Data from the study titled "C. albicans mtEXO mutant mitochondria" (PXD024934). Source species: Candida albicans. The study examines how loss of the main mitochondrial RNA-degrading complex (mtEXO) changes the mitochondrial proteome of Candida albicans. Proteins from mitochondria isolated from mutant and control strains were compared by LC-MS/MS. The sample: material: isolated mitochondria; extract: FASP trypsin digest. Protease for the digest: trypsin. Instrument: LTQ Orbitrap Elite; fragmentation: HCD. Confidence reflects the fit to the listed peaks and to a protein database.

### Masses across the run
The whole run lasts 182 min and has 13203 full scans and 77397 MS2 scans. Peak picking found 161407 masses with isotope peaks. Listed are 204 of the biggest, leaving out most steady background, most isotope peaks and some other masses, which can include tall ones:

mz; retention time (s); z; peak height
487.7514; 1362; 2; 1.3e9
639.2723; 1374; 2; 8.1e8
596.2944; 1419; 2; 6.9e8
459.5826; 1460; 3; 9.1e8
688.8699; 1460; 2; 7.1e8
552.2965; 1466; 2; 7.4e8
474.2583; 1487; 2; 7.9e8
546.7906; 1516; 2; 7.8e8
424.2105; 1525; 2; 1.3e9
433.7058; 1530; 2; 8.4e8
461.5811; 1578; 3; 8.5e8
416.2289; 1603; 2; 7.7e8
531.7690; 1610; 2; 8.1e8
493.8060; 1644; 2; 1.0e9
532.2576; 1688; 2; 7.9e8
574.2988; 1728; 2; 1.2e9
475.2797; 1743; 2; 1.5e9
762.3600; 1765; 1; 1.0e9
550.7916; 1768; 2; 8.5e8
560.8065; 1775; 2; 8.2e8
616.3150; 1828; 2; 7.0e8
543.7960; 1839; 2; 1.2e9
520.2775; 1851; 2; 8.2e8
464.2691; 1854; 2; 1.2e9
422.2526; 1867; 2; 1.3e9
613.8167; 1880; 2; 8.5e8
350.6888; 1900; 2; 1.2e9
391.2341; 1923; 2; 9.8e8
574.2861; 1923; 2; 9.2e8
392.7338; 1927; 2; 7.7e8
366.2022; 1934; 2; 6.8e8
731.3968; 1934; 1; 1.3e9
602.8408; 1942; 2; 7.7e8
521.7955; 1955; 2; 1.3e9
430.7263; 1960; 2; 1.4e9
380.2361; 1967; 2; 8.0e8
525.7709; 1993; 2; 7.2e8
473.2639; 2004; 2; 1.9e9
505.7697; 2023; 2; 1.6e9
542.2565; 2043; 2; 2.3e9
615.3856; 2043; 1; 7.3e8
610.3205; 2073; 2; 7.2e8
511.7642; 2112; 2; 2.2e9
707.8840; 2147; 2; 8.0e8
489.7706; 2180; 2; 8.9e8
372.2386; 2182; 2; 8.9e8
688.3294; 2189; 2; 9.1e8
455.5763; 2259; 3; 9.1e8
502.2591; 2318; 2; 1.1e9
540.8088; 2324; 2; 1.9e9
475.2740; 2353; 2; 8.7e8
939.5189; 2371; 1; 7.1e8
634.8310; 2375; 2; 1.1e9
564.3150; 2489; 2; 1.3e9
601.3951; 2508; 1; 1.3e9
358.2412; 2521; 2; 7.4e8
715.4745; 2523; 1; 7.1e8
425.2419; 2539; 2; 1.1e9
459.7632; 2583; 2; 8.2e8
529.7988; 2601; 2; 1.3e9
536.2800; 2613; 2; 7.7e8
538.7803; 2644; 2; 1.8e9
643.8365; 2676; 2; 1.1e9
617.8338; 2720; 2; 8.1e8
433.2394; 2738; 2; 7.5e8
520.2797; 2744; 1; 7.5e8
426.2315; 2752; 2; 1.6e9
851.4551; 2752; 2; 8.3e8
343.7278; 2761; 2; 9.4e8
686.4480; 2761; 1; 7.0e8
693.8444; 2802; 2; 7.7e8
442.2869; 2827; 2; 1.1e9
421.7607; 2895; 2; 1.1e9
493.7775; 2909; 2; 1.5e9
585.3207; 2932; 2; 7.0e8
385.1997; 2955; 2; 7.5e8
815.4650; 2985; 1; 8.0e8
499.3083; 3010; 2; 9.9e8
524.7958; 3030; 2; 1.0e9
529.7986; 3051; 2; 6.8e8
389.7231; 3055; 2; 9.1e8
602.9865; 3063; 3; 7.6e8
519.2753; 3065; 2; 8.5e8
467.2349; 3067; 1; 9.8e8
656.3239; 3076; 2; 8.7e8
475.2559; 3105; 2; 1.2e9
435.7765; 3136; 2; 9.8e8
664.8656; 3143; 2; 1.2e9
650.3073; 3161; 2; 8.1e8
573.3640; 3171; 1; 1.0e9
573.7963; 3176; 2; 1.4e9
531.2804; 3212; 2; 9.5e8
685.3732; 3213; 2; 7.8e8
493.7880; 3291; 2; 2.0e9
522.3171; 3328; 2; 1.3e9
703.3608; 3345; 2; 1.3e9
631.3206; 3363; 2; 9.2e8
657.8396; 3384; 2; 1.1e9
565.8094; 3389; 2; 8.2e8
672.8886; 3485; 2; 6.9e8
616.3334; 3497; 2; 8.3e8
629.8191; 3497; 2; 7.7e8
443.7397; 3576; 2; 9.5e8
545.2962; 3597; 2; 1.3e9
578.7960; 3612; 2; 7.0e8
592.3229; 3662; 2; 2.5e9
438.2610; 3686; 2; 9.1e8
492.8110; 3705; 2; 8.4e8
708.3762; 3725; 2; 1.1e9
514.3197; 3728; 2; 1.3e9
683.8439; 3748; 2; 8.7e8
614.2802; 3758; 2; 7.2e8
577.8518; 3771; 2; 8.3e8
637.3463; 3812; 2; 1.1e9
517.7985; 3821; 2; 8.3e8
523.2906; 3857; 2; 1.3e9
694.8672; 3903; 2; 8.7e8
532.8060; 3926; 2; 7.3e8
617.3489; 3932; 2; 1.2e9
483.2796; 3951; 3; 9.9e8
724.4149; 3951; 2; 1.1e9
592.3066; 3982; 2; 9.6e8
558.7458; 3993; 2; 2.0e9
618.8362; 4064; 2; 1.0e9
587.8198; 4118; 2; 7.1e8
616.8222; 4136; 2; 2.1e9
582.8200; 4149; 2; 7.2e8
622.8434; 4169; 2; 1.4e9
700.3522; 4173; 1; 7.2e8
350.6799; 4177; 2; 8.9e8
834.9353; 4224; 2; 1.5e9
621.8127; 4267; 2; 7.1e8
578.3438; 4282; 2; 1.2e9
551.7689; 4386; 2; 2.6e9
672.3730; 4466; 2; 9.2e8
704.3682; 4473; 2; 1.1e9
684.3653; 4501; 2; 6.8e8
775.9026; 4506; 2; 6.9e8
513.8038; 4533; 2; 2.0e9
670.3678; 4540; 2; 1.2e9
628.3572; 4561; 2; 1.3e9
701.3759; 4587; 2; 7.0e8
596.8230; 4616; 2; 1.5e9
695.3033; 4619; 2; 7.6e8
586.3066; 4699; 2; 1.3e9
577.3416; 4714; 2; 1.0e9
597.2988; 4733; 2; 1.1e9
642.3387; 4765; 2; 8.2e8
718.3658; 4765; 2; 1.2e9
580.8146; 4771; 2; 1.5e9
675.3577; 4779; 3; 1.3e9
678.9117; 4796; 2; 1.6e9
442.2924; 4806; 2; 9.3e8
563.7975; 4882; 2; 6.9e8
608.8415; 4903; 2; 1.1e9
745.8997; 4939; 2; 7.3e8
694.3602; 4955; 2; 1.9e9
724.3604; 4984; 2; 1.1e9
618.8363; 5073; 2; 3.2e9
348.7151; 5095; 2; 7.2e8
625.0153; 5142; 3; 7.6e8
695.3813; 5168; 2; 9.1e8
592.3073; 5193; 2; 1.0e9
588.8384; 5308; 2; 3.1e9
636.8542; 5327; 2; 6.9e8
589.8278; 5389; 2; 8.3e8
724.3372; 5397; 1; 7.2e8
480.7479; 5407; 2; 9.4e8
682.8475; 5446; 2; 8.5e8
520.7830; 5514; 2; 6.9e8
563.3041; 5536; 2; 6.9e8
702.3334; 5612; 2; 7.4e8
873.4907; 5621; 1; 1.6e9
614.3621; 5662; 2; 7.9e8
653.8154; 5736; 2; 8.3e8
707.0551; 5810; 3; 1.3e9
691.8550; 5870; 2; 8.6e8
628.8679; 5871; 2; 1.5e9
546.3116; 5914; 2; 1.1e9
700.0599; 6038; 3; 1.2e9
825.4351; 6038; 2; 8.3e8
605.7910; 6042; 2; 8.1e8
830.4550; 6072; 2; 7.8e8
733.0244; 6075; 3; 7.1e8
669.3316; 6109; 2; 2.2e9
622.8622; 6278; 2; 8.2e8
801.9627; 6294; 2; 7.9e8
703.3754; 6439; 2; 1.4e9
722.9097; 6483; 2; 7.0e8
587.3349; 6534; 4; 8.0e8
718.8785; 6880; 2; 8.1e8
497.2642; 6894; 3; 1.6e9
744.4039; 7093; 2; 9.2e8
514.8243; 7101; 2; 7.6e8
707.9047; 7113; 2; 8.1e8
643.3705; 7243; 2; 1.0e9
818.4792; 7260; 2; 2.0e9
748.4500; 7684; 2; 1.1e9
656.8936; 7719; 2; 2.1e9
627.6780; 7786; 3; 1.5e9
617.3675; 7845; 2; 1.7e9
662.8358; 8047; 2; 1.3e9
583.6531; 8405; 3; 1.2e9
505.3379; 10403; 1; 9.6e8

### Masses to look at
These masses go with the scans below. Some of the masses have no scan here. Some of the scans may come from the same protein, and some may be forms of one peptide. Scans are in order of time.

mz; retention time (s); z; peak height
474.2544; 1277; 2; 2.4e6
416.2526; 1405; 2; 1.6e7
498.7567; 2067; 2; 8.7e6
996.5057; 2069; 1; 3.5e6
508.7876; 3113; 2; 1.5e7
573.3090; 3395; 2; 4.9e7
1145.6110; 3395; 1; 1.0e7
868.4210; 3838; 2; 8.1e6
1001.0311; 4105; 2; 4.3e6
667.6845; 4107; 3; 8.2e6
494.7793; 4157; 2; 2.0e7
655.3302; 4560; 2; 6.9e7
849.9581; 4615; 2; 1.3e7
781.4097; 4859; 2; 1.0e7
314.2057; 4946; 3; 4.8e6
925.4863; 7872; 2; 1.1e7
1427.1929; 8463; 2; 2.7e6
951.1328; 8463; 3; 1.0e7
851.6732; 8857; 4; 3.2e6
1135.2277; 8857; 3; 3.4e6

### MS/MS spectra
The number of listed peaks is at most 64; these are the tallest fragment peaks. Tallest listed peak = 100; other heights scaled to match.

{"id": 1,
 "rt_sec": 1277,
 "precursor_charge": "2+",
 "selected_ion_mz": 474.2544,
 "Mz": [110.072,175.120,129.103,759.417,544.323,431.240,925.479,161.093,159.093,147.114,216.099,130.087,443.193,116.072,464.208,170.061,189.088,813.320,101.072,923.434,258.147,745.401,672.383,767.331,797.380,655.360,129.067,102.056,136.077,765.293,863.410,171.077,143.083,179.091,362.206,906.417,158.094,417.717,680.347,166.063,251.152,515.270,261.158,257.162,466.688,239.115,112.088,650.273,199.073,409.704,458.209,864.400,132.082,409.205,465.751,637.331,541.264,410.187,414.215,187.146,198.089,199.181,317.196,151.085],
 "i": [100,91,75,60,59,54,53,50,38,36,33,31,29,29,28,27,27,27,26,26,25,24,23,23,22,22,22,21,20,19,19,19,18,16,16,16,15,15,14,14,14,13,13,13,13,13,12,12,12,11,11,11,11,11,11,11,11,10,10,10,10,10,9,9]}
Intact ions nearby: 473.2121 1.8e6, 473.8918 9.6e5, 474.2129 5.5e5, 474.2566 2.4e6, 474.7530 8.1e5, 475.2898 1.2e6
Matched peaks: y1 at 175.120, y3 at 317.196, y4 at 431.240, y5 at 544.323, y6 at 672.383, y7 at 759.417, b2 at 189.088, y1-NH3 at 158.094, y4-NH3 at 414.215, y6-NH3 at 655.360, b2-H2O at 171.077, a2 at 161.093, imm(Q) at 101.072, imm(R-NH3) at 112.088
Likeliest peptide: TSSQLNAAR
Assignment confidence: fairly high, 90%
Source protein: Multiprotein-bridging factor 1 (MBF1, Q5A940)

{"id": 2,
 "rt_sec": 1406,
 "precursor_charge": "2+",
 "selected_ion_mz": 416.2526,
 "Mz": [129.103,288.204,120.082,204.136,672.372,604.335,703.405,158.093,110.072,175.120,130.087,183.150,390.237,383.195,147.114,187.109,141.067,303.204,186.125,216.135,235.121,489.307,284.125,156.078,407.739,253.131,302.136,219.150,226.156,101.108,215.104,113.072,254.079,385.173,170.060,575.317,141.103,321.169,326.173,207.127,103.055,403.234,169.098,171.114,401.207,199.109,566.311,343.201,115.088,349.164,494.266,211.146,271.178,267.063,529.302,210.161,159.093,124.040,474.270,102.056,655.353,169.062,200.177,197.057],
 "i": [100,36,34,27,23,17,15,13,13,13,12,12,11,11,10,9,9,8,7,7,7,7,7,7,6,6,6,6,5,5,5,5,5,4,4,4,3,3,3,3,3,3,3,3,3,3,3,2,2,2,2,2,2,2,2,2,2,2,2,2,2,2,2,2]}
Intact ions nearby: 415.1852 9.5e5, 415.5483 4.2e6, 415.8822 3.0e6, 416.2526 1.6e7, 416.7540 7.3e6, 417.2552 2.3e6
Matched peaks: y1 at 147.114, y2 at 204.136, y3 at 303.204, y4 at 390.237, y5 at 489.307, y6 at 604.335, y7 at 703.405, b3 at 343.201, b5 at 529.302, y1-H2O at 129.103, y1-NH3 at 130.087, y2-H2O at 186.125, y2-NH3 at 187.109, b2-H2O at 210.161, b2-NH3 at 211.146, b3-NH3 at 326.173, a1 at 101.108, a2 at 200.177, p-NH3²⁺ at 407.739, DVS-H2O internal at 284.125, DVS internal at 302.136, VDVS internal at 401.207
Likeliest peptide: KVDVSVGK
Assignment confidence: high, 99%
Source protein: Multiprotein-bridging factor 1 (MBF1, Q5A940)

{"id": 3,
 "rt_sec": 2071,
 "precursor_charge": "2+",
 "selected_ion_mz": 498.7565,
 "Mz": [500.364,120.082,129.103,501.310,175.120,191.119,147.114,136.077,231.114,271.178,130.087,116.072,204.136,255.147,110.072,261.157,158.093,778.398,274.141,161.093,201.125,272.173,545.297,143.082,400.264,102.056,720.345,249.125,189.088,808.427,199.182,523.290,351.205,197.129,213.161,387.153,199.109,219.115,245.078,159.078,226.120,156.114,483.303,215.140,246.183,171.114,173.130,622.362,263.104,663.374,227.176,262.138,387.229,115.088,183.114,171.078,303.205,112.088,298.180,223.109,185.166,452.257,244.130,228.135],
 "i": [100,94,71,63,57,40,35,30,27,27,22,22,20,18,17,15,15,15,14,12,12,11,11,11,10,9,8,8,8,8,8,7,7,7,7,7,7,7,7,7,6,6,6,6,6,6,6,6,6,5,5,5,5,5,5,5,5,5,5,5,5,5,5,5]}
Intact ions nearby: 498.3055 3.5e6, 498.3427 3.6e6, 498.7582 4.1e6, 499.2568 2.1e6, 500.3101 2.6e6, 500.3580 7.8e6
Matched peaks: y1 at 147.114, y2 at 261.157, y6 at 663.374, y7 at 778.398, b2 at 219.115, y1-H2O at 129.103, y1-NH3 at 130.087, y2-NH3 at 244.130, a2 at 191.119, imm(F) at 120.082
Likeliest peptide: AFDSTTINK
Assignment confidence: high, 99%
Source protein: Uncharacterized protein (CAALFM_CR00690CA, A0A1D8PRS1)

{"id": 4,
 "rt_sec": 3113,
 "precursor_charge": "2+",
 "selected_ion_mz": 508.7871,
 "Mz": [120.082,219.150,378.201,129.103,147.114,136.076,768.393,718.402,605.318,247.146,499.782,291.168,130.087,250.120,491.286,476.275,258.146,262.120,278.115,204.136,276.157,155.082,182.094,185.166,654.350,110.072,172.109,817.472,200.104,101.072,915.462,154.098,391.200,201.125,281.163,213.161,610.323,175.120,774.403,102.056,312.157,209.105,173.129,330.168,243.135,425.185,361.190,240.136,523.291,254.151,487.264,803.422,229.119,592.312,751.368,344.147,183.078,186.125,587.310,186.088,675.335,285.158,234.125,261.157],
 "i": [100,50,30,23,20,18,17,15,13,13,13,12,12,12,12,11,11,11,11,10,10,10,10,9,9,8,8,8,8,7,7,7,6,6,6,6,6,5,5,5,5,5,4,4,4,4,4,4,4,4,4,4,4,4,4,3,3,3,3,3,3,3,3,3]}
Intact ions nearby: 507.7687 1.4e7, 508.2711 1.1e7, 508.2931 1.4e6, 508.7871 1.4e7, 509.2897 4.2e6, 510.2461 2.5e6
Matched peaks: y1 at 147.114, y2 at 276.157, y4 at 476.275, y5 at 605.318, y6 at 718.402, y7 at 817.472, b2 at 200.104, y1-H2O at 129.103, y1-NH3 at 130.087, y2-H2O at 258.146, y5-H2O at 587.310, b2-H2O at 182.094, b2-NH3 at 183.078, b3-H2O at 281.163, b5-H2O at 523.291, b6-H2O at 610.323, a1 at 101.072, a2 at 172.109, p-H2O²⁺ at 499.782, LES-H2O internal at 312.157, LES internal at 330.168, imm(E) at 102.056
Likeliest peptide: QAVLESIEK
Assignment confidence: high, 99%
Source protein: Phosphotransferase (GLK1, Q59TZ8)

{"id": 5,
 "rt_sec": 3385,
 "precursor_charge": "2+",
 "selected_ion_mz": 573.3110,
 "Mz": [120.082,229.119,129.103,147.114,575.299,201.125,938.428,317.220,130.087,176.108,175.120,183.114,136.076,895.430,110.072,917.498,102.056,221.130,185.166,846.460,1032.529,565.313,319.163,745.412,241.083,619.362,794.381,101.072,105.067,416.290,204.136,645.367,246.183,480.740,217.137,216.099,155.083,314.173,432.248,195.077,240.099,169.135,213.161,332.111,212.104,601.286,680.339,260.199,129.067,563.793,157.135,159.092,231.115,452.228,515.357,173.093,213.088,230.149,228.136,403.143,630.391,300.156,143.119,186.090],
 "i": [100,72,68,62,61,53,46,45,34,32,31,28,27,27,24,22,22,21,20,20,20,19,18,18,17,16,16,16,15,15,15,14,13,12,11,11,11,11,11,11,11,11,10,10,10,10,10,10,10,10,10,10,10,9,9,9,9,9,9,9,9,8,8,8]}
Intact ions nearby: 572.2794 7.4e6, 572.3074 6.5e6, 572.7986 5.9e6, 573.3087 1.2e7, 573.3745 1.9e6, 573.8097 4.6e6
Matched peaks: y1 at 147.114, y2 at 246.183, y3 at 317.220, y4 at 416.290, y5 at 515.357, y6 at 630.391, y7 at 745.412, y8 at 846.460, y9 at 917.498, y10 at 1032.529, b2 at 229.119, b3 at 300.156, y1-H2O at 129.103, y1-NH3 at 130.087, a2 at 201.125, DVV internal at 314.173, TDD internal at 332.111
Likeliest peptide: LDATDDVVAVK
Assignment confidence: high, 99%
Source protein: Multiprotein-bridging factor 1 (MBF1, Q5A940)

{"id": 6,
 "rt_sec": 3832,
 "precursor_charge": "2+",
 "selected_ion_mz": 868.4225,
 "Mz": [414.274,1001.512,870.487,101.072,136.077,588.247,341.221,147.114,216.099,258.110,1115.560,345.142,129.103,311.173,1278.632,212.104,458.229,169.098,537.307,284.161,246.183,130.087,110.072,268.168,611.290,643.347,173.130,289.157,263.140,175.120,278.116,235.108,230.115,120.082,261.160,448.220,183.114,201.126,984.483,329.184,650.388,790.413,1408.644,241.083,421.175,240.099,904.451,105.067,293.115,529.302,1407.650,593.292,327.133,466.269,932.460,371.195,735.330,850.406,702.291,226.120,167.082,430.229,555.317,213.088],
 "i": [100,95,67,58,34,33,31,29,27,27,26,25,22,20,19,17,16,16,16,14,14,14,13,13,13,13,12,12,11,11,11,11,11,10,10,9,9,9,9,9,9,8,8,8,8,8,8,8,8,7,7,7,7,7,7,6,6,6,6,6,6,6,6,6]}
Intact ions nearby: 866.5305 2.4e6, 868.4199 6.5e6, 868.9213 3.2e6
Matched peaks: y1 at 147.114, y2 at 246.183, y4 at 414.274, y5 at 529.302, y6 at 643.347, y7 at 790.413, y8 at 904.451, y9 at 1001.512, y10 at 1115.560, y11 at 1278.632, y12 at 1407.650, b2 at 201.126, b3 at 329.184, b4 at 458.229, b6 at 735.330, y1-H2O at 129.103, y1-NH3 at 130.087, y9-NH3 at 984.483, b2-H2O at 183.114, b3-H2O at 311.173, a2 at 173.130, a4 at 430.229, PA internal at 169.098, NP internal at 212.104, DP internal at 213.088, SQ internal at 216.099, QE-CO internal at 230.115, QE-H2O internal at 240.099, QE internal at 258.110, PAV internal at 268.168, YN internal at 278.116, EY internal at 293.115, NDP internal at 327.133, SQE internal at 345.142, QEY internal at 421.175, PNFND internal at 588.247, imm(Q) at 101.072, imm(F) at 120.082, imm(Y) at 136.077, y12 M+1 at 1408.644
Likeliest peptide: LSQEYNPNFNDPAVK
Assignment confidence: high, 99%
Source protein: Uncharacterized protein (CAALFM_CR00690CA, A0A1D8PRS1)

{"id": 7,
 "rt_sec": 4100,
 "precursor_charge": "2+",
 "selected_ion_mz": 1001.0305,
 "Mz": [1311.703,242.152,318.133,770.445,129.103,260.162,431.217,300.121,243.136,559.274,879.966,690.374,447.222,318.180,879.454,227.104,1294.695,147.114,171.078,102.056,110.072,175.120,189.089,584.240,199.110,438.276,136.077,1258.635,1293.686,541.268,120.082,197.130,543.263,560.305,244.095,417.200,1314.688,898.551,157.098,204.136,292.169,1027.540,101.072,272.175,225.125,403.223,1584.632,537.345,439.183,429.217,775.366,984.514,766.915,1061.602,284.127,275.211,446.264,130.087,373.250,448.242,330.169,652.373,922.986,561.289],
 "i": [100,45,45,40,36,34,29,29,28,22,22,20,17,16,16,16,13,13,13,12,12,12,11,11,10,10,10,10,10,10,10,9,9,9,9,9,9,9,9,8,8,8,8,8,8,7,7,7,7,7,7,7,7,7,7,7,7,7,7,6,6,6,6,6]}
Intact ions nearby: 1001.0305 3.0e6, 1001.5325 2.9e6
Matched peaks: y1 at 147.114, y2 at 204.136, y3 at 318.180, y4 at 447.222, y5 at 560.305, y7 at 770.445, y8 at 898.551, y9 at 1061.602, y15²⁺ at 879.454, y16²⁺ at 922.986, b2 at 157.098, y1-NH3 at 130.087, y4-H2O at 429.217, a2 at 129.103, PENQD internal at 584.240, imm(Q) at 101.072, imm(E) at 102.056, imm(Y) at 136.077
Likeliest peptide: GVSPENQDLYKPIIENGK
Assignment confidence: fairly high, 90%
Source protein: Uncharacterized protein (CAALFM_CR00690CA, A0A1D8PRS1)

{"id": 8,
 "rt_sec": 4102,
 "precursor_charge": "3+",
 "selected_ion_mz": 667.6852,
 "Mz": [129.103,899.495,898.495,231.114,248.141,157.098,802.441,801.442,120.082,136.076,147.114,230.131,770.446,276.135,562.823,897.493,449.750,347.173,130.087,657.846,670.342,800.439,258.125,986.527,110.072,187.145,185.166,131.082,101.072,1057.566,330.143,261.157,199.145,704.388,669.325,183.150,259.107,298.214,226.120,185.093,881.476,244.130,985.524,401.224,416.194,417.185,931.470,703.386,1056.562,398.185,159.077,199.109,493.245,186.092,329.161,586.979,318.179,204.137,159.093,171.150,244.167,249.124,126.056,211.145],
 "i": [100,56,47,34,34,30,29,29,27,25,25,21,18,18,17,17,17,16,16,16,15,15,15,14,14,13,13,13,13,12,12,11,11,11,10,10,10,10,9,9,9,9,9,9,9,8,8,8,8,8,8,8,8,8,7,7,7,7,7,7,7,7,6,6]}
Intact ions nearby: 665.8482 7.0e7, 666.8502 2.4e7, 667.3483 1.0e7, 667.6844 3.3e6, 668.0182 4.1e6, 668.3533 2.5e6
The same neutral mass as scan 7, in a different charge state and at about the same time. Shared peaks include scan 7's b2, y1, y2, y3 and y7.
Matched peaks: y1 at 147.114, y2 at 204.137, y3 at 318.179, y7 at 770.446, b2 at 157.098, b3 at 244.130, y1-NH3 at 130.087, b3-H2O at 226.120, a2 at 129.103, imm(Q) at 101.072, imm(Y) at 136.076
Likeliest peptide: GVSPENQDLYKPIIENGK
Assignment confidence: fairly high, 90%
Source protein: Uncharacterized protein (CAALFM_CR00690CA, A0A1D8PRS1)

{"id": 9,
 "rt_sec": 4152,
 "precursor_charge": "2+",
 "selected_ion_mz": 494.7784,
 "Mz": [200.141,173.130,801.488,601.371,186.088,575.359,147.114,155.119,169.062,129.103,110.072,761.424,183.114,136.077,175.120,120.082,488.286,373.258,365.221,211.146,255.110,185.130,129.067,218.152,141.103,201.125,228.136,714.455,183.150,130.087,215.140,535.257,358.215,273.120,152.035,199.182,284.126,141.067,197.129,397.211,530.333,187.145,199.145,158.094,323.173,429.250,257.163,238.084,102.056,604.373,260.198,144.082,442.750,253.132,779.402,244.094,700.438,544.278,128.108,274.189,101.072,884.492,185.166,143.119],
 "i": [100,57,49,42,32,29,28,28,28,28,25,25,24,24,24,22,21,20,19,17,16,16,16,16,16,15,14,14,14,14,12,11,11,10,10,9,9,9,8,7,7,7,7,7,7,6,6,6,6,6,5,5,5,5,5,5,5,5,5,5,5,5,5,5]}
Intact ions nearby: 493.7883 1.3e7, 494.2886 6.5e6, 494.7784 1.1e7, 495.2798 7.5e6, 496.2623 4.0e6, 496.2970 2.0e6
Matched peaks: y1 at 147.114, y2 at 218.152, y3 at 365.221, y5 at 575.359, y7 at 761.424, b2 at 228.136, y1-H2O at 129.103, y1-NH3 at 130.087, y2-NH3 at 201.125, y8-NH3²⁺ at 429.250, a2 at 200.141, a3 at 257.163, GEP internal at 284.126, PLF internal at 358.215, IGEP internal at 397.211, imm(E) at 102.056, imm(F) at 120.082
Likeliest peptide: NIGEPLFAK
Assignment confidence: medium, 80%
Could also be: none of these - very low, 20%
Source protein: Multiprotein-bridging factor 1 (MBF1, Q5A940), if the peptide is right
Further peaks fit a co-eluting peptide: GQSIIDVVR (2+), giving y1 at 175.120, b2 at 186.088, b3 at 273.120, y2 at 274.189, y3 at 373.258, y4 at 488.286, y5 at 601.371, y6 at 714.455, y7 at 801.488

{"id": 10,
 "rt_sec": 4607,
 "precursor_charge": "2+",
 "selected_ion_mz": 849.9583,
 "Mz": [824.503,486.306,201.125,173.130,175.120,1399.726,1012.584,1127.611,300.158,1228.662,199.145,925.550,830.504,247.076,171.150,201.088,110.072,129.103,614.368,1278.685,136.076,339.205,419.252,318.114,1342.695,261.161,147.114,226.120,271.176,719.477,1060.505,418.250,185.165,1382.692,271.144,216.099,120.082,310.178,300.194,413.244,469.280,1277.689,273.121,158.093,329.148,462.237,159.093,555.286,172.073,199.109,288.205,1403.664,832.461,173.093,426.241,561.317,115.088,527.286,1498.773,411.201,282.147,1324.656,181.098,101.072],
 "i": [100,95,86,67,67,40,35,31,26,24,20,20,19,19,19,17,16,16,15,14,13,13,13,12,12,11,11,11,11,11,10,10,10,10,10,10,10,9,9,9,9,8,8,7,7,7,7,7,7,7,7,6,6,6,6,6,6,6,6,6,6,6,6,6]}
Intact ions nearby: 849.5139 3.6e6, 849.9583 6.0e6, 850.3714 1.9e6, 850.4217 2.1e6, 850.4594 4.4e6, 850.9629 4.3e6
Matched peaks: y1 at 175.120, y2 at 288.205, y4 at 486.306, y5 at 614.368, y7 at 824.503, y8 at 925.550, y9 at 1012.584, y10 at 1127.611, y11 at 1228.662, y12 at 1342.695, y13 at 1399.726, b2 at 201.125, b3 at 300.194, y1-NH3 at 158.093, y2-NH3 at 271.176, y4-NH3 at 469.280, y13-NH3 at 1382.692, b4-H2O at 339.205, b6-NH3 at 555.286, a2 at 173.130, GN internal at 172.073, TP-H2O internal at 181.098, TP internal at 199.109, NT internal at 216.099, QP internal at 226.120, VGN internal at 271.144, GNT internal at 273.121, imm(Q) at 101.072
Likeliest peptide: SLVGNTDSTPLQPTIR
Assignment confidence: high, 99%
Source protein: Uncharacterized protein (CAALFM_CR00690CA, A0A1D8PRS1)

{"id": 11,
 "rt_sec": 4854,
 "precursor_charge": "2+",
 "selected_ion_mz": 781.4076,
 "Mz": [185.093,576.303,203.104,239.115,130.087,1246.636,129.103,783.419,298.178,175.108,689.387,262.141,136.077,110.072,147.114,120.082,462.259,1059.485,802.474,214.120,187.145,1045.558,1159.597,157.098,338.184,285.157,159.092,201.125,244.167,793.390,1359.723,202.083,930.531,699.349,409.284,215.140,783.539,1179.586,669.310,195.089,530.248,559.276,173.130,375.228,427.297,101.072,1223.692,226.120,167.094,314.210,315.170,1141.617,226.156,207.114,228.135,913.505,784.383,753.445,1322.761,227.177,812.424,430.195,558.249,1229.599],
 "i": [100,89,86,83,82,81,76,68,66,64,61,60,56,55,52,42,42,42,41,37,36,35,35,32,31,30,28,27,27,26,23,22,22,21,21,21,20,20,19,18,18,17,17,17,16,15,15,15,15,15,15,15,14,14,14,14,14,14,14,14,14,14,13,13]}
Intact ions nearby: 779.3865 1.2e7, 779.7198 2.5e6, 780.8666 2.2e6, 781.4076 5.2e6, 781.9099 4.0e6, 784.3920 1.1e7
Matched peaks: y1 at 147.114, y2 at 262.141, y3 at 375.228, y4 at 462.259, y5 at 576.303, y6 at 689.387, y7 at 802.474, y8 at 930.531, y9 at 1045.558, y10 at 1159.597, y11 at 1246.636, y12 at 1359.723, b2 at 203.104, y1-H2O at 129.103, y1-NH3 at 130.087, y5-NH3 at 559.276, y8-NH3 at 913.505, y11-NH3 at 1229.599, b2-H2O at 185.093, b3-H2O at 298.178, a2 at 175.108, LS-CO internal at 173.130, TL-CO internal at 187.145, LS internal at 201.125, SN internal at 202.083, TL internal at 215.140, LI internal at 227.177, IN internal at 228.135, LSN internal at 315.170, LSND internal at 430.195, imm(Q) at 101.072
Likeliest peptide: TTLSNDQLINSIDK
Assignment confidence: high, 99%
Source protein: Uncharacterized protein (CAALFM_CR00690CA, A0A1D8PRS1)

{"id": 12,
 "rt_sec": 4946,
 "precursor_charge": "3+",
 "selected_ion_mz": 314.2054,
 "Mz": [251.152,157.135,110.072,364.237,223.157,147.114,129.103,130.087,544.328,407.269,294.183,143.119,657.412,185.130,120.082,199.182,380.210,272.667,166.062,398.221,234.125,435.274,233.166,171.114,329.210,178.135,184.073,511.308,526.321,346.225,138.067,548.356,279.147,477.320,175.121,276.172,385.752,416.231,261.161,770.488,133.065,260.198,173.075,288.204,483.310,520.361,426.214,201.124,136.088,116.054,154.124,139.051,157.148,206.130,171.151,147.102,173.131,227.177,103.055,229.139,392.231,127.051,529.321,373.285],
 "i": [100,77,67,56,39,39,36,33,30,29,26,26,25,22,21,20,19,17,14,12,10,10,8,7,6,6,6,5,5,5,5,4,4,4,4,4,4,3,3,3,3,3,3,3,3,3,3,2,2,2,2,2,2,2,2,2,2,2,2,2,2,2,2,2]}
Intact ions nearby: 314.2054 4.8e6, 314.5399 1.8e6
Matched peaks: y1 at 147.114, y2 at 294.183, y3 at 407.269, y4 at 544.328, y4²⁺ at 272.667, y5 at 657.412, y5²⁺ at 329.210, y6²⁺ at 385.752, b2 at 171.114, y1-H2O at 129.103, y1-NH3 at 130.087, y2-H2O at 276.172, y4-H2O at 526.321, a2 at 143.119, LIH internal at 364.237, HLF internal at 398.221, ALIH internal at 435.274, LIHL internal at 477.320, IHLF internal at 511.308, imm(H) at 110.072, imm(F) at 120.082
Likeliest peptide: VALIHLFK
Assignment confidence: high, 99%
Source protein: Phosphotransferase (GLK1, Q59TZ8)

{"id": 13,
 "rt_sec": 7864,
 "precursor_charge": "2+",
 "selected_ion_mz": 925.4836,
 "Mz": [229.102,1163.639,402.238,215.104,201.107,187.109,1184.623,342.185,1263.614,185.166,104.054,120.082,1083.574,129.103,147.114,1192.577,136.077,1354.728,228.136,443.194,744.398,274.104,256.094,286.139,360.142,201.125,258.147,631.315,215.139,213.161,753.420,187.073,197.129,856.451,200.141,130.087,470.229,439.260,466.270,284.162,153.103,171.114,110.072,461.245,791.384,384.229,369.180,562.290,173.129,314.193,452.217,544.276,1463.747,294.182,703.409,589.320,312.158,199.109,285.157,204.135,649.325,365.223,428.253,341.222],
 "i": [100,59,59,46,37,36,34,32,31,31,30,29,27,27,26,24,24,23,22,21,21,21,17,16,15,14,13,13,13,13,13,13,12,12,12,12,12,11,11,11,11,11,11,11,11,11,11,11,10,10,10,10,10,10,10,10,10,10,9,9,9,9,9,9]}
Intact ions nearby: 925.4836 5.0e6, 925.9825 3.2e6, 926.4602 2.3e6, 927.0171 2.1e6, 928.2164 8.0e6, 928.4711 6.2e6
Matched peaks: y1 at 147.114, y2 at 204.135, y4 at 402.238, y7 at 703.409, y11 at 1163.639, b2 at 215.104, b4 at 443.194, y1-H2O at 129.103, y1-NH3 at 130.087, y4-H2O at 384.229, y14-NH3²⁺ at 744.398, a2 at 187.109, PMI internal at 342.185, MPM internal at 360.142, PTYV internal at 461.245, PTYVT internal at 562.290, PTYVTS internal at 649.325, imm(M) at 104.054, imm(Y) at 136.077
Likeliest peptide: DVMPMIPTYVTSIPTGK
Assignment confidence: fairly high, 90%
Source protein: Phosphotransferase (GLK1, Q59TZ8)

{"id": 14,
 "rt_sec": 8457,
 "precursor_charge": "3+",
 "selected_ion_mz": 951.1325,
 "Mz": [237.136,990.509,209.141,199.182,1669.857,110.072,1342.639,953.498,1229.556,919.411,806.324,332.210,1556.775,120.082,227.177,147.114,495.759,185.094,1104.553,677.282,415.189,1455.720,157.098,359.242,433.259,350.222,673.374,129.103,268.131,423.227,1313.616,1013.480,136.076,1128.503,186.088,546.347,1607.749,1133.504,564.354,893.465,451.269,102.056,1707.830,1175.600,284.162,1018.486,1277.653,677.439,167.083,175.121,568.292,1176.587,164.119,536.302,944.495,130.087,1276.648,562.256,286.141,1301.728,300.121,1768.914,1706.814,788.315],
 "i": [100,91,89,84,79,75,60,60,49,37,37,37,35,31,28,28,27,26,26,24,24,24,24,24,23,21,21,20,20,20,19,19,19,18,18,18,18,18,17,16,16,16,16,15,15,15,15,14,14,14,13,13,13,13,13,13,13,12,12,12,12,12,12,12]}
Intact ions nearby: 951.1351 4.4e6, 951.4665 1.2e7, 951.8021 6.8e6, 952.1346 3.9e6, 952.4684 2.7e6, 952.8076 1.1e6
Matched peaks: y1 at 147.114, y3 at 423.227, y5 at 673.374, y7 at 893.465, y8 at 990.509, y8²⁺ at 495.759, y9 at 1104.553, y10 at 1175.600, y11 at 1276.648, y14 at 1607.749, y15 at 1706.814, b2 at 227.177, y1-H2O at 129.103, y1-NH3 at 130.087, a2 at 199.182, PST-H2O internal at 268.131, PST internal at 286.141, PSTEF internal at 562.256, PGYHL internal at 568.292, PSTEFD internal at 677.282, imm(E) at 102.056, imm(H) at 110.072, imm(F) at 120.082, imm(Y) at 136.076, y11 M+1 at 1277.653, y15 M+1 at 1707.830
Likeliest peptide: ILPSTEFDEIVDSETANPGYHLFEK
Assignment confidence: high, 99%
Source protein: Phosphotransferase (GLK1, Q59TZ8)

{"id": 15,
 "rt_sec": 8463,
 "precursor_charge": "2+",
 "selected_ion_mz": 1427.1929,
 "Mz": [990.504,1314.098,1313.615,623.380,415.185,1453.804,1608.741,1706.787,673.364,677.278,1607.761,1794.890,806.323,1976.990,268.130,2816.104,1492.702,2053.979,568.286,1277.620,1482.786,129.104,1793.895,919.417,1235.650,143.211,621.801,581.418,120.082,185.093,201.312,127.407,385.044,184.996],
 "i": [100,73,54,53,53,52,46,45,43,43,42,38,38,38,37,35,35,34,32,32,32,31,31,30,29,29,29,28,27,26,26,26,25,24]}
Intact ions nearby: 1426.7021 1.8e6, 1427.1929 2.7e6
Matched peaks: y5 at 673.364, y8 at 990.504, y13 at 1492.702, y15 at 1706.787, y1-H2O at 129.104, PGYHL internal at 568.286, PSTEFD internal at 677.278, imm(F) at 120.082
Likeliest peptide: ILPSTEFDEIVDSETANPGYHLFEK at M+2
Assignment confidence: low, 60%
Could also be: none of these - low, 40%
Source protein: Phosphotransferase (GLK1, Q59TZ8), if the peptide is right

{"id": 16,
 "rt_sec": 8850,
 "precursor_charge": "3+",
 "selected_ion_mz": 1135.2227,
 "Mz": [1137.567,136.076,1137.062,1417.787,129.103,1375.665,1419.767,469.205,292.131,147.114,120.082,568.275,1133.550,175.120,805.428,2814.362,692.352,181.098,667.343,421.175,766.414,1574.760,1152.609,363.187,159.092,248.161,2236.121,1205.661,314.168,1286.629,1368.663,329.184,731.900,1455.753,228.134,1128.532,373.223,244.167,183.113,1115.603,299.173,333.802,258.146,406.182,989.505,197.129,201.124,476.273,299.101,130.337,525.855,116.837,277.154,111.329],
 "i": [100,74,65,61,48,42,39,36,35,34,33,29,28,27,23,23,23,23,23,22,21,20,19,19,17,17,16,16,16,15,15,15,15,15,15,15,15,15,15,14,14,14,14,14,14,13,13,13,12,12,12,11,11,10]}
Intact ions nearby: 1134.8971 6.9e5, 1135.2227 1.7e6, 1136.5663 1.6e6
Matched peaks: y1 at 147.114, y3 at 363.187, y4 at 476.273, y6 at 692.352, y7 at 805.428, y13²⁺ at 731.900, b2 at 292.131, b3 at 421.175, y1-H2O at 129.103, y2-H2O at 258.146, imm(Y) at 136.076
Likeliest peptide: YQEYLSNKDEDVVEDIKETN[+0.9840]AILSELSEK at M+1
Assignment confidence: low, 55%
Could also be: YQEYLSN[+0.9840]KDEDVVEDIKETNAILSELSEK at M+1 - very low, 30%; YQEYLSNKDEDVVEDIKETNAILSELSEK at M+2 - very low, 5%
A deamidated peptide is hard to tell from a heavier isotope of the unmodified one.
Source protein: Uncharacterized protein (CAALFM_CR00690CA, A0A1D8PRS1)

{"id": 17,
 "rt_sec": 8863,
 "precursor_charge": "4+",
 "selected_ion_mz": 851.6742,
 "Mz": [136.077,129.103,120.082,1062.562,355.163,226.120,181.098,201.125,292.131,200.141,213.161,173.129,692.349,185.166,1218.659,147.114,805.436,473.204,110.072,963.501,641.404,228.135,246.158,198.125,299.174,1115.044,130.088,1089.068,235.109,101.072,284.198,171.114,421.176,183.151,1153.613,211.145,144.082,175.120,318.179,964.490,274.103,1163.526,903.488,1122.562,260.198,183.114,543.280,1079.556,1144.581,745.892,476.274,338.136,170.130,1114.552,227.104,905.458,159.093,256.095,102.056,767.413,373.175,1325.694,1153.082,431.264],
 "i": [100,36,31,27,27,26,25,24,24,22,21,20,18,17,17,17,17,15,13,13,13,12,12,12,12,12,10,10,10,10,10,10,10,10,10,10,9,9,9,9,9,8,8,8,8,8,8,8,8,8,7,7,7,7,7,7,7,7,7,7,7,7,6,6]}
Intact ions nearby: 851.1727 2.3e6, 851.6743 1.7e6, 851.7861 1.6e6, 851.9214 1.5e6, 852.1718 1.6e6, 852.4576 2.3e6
Matched peaks: y1 at 147.114, y4 at 476.274, y6 at 692.349, y7 at 805.436, b2 at 292.131, b3 at 421.176, y1-H2O at 129.103, y1-NH3 at 130.088, y20-NH3²⁺ at 1122.562, NAI internal at 299.174, KDE-H2O internal at 355.163, KDE internal at 373.175, imm(Q) at 101.072, imm(E) at 102.056, imm(Y) at 136.077
Likeliest peptide: YQEYLSNKDEDVVEDIKETNAILSELSEK at M+2
Assignment confidence: low, 55%
Could also be: none of these - low, 45%
Source protein: Uncharacterized protein (CAALFM_CR00690CA, A0A1D8PRS1), if the peptide is right

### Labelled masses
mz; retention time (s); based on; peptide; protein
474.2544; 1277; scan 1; TSSQLNAAR; MBF1
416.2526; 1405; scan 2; KVDVSVGK; MBF1
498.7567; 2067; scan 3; AFDSTTINK; Uncharacterized protein (A0A1D8PRS1)
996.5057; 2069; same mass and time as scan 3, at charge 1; AFDSTTINK; Uncharacterized protein (A0A1D8PRS1)
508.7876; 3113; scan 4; QAVLESIEK; GLK1
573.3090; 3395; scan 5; LDATDDVVAVK; MBF1
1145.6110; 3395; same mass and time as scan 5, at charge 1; LDATDDVVAVK; MBF1
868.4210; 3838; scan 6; LSQEYNPNFNDPAVK; Uncharacterized protein (A0A1D8PRS1)
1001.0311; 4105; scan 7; GVSPENQDLYKPIIENGK; Uncharacterized protein (A0A1D8PRS1)
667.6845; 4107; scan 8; GVSPENQDLYKPIIENGK; Uncharacterized protein (A0A1D8PRS1)
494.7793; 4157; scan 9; NIGEPLFAK (uncertain); MBF1, if the peptide is right
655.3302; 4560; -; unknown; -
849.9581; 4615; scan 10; SLVGNTDSTPLQPTIR; Uncharacterized protein (A0A1D8PRS1)
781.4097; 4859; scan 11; TTLSNDQLINSIDK; Uncharacterized protein (A0A1D8PRS1)
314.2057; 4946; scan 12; VALIHLFK; GLK1
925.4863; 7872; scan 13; DVMPMIPTYVTSIPTGK; GLK1
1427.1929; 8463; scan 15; ILPSTEFDEIVDSETANPGYHLFEK at M+2 (uncertain); GLK1, if the peptide is right
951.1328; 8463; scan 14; ILPSTEFDEIVDSETANPGYHLFEK; GLK1
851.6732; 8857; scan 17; YQEYLSNKDEDVVEDIKETNAILSELSEK at M+2 (uncertain); Uncharacterized protein (A0A1D8PRS1), if the peptide is right
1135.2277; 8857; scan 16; YQEYLSNKDEDVVEDIKETN[+0.9840]AILSELSEK at M+1 (uncertain); Uncharacterized protein (A0A1D8PRS1)

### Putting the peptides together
- Scans 1, 2 and 5: 3 peptides of Multiprotein-bridging factor 1 (MBF1, Q5A940). These scans cover residues 29-37 and 66-84 of its 151 residues. Scan 9 may belong here too.
- Scans 3, 6, 7, 8, 10, 11 and 16: 6 peptides of Uncharacterized protein (CAALFM_CR00690CA, A0A1D8PRS1). These scans cover residues 21-38, 236-250, 256-284, 287-302, 326-339 and 370-378 of its 427 residues. Scan 17 may belong here too.
- Scans 4, 12, 13 and 14: 4 peptides of Phosphotransferase (GLK1, Q59TZ8). These scans cover residues 48-64, 270-294, 307-314 and 433-441 of its 472 residues. Scan 15 may belong here too.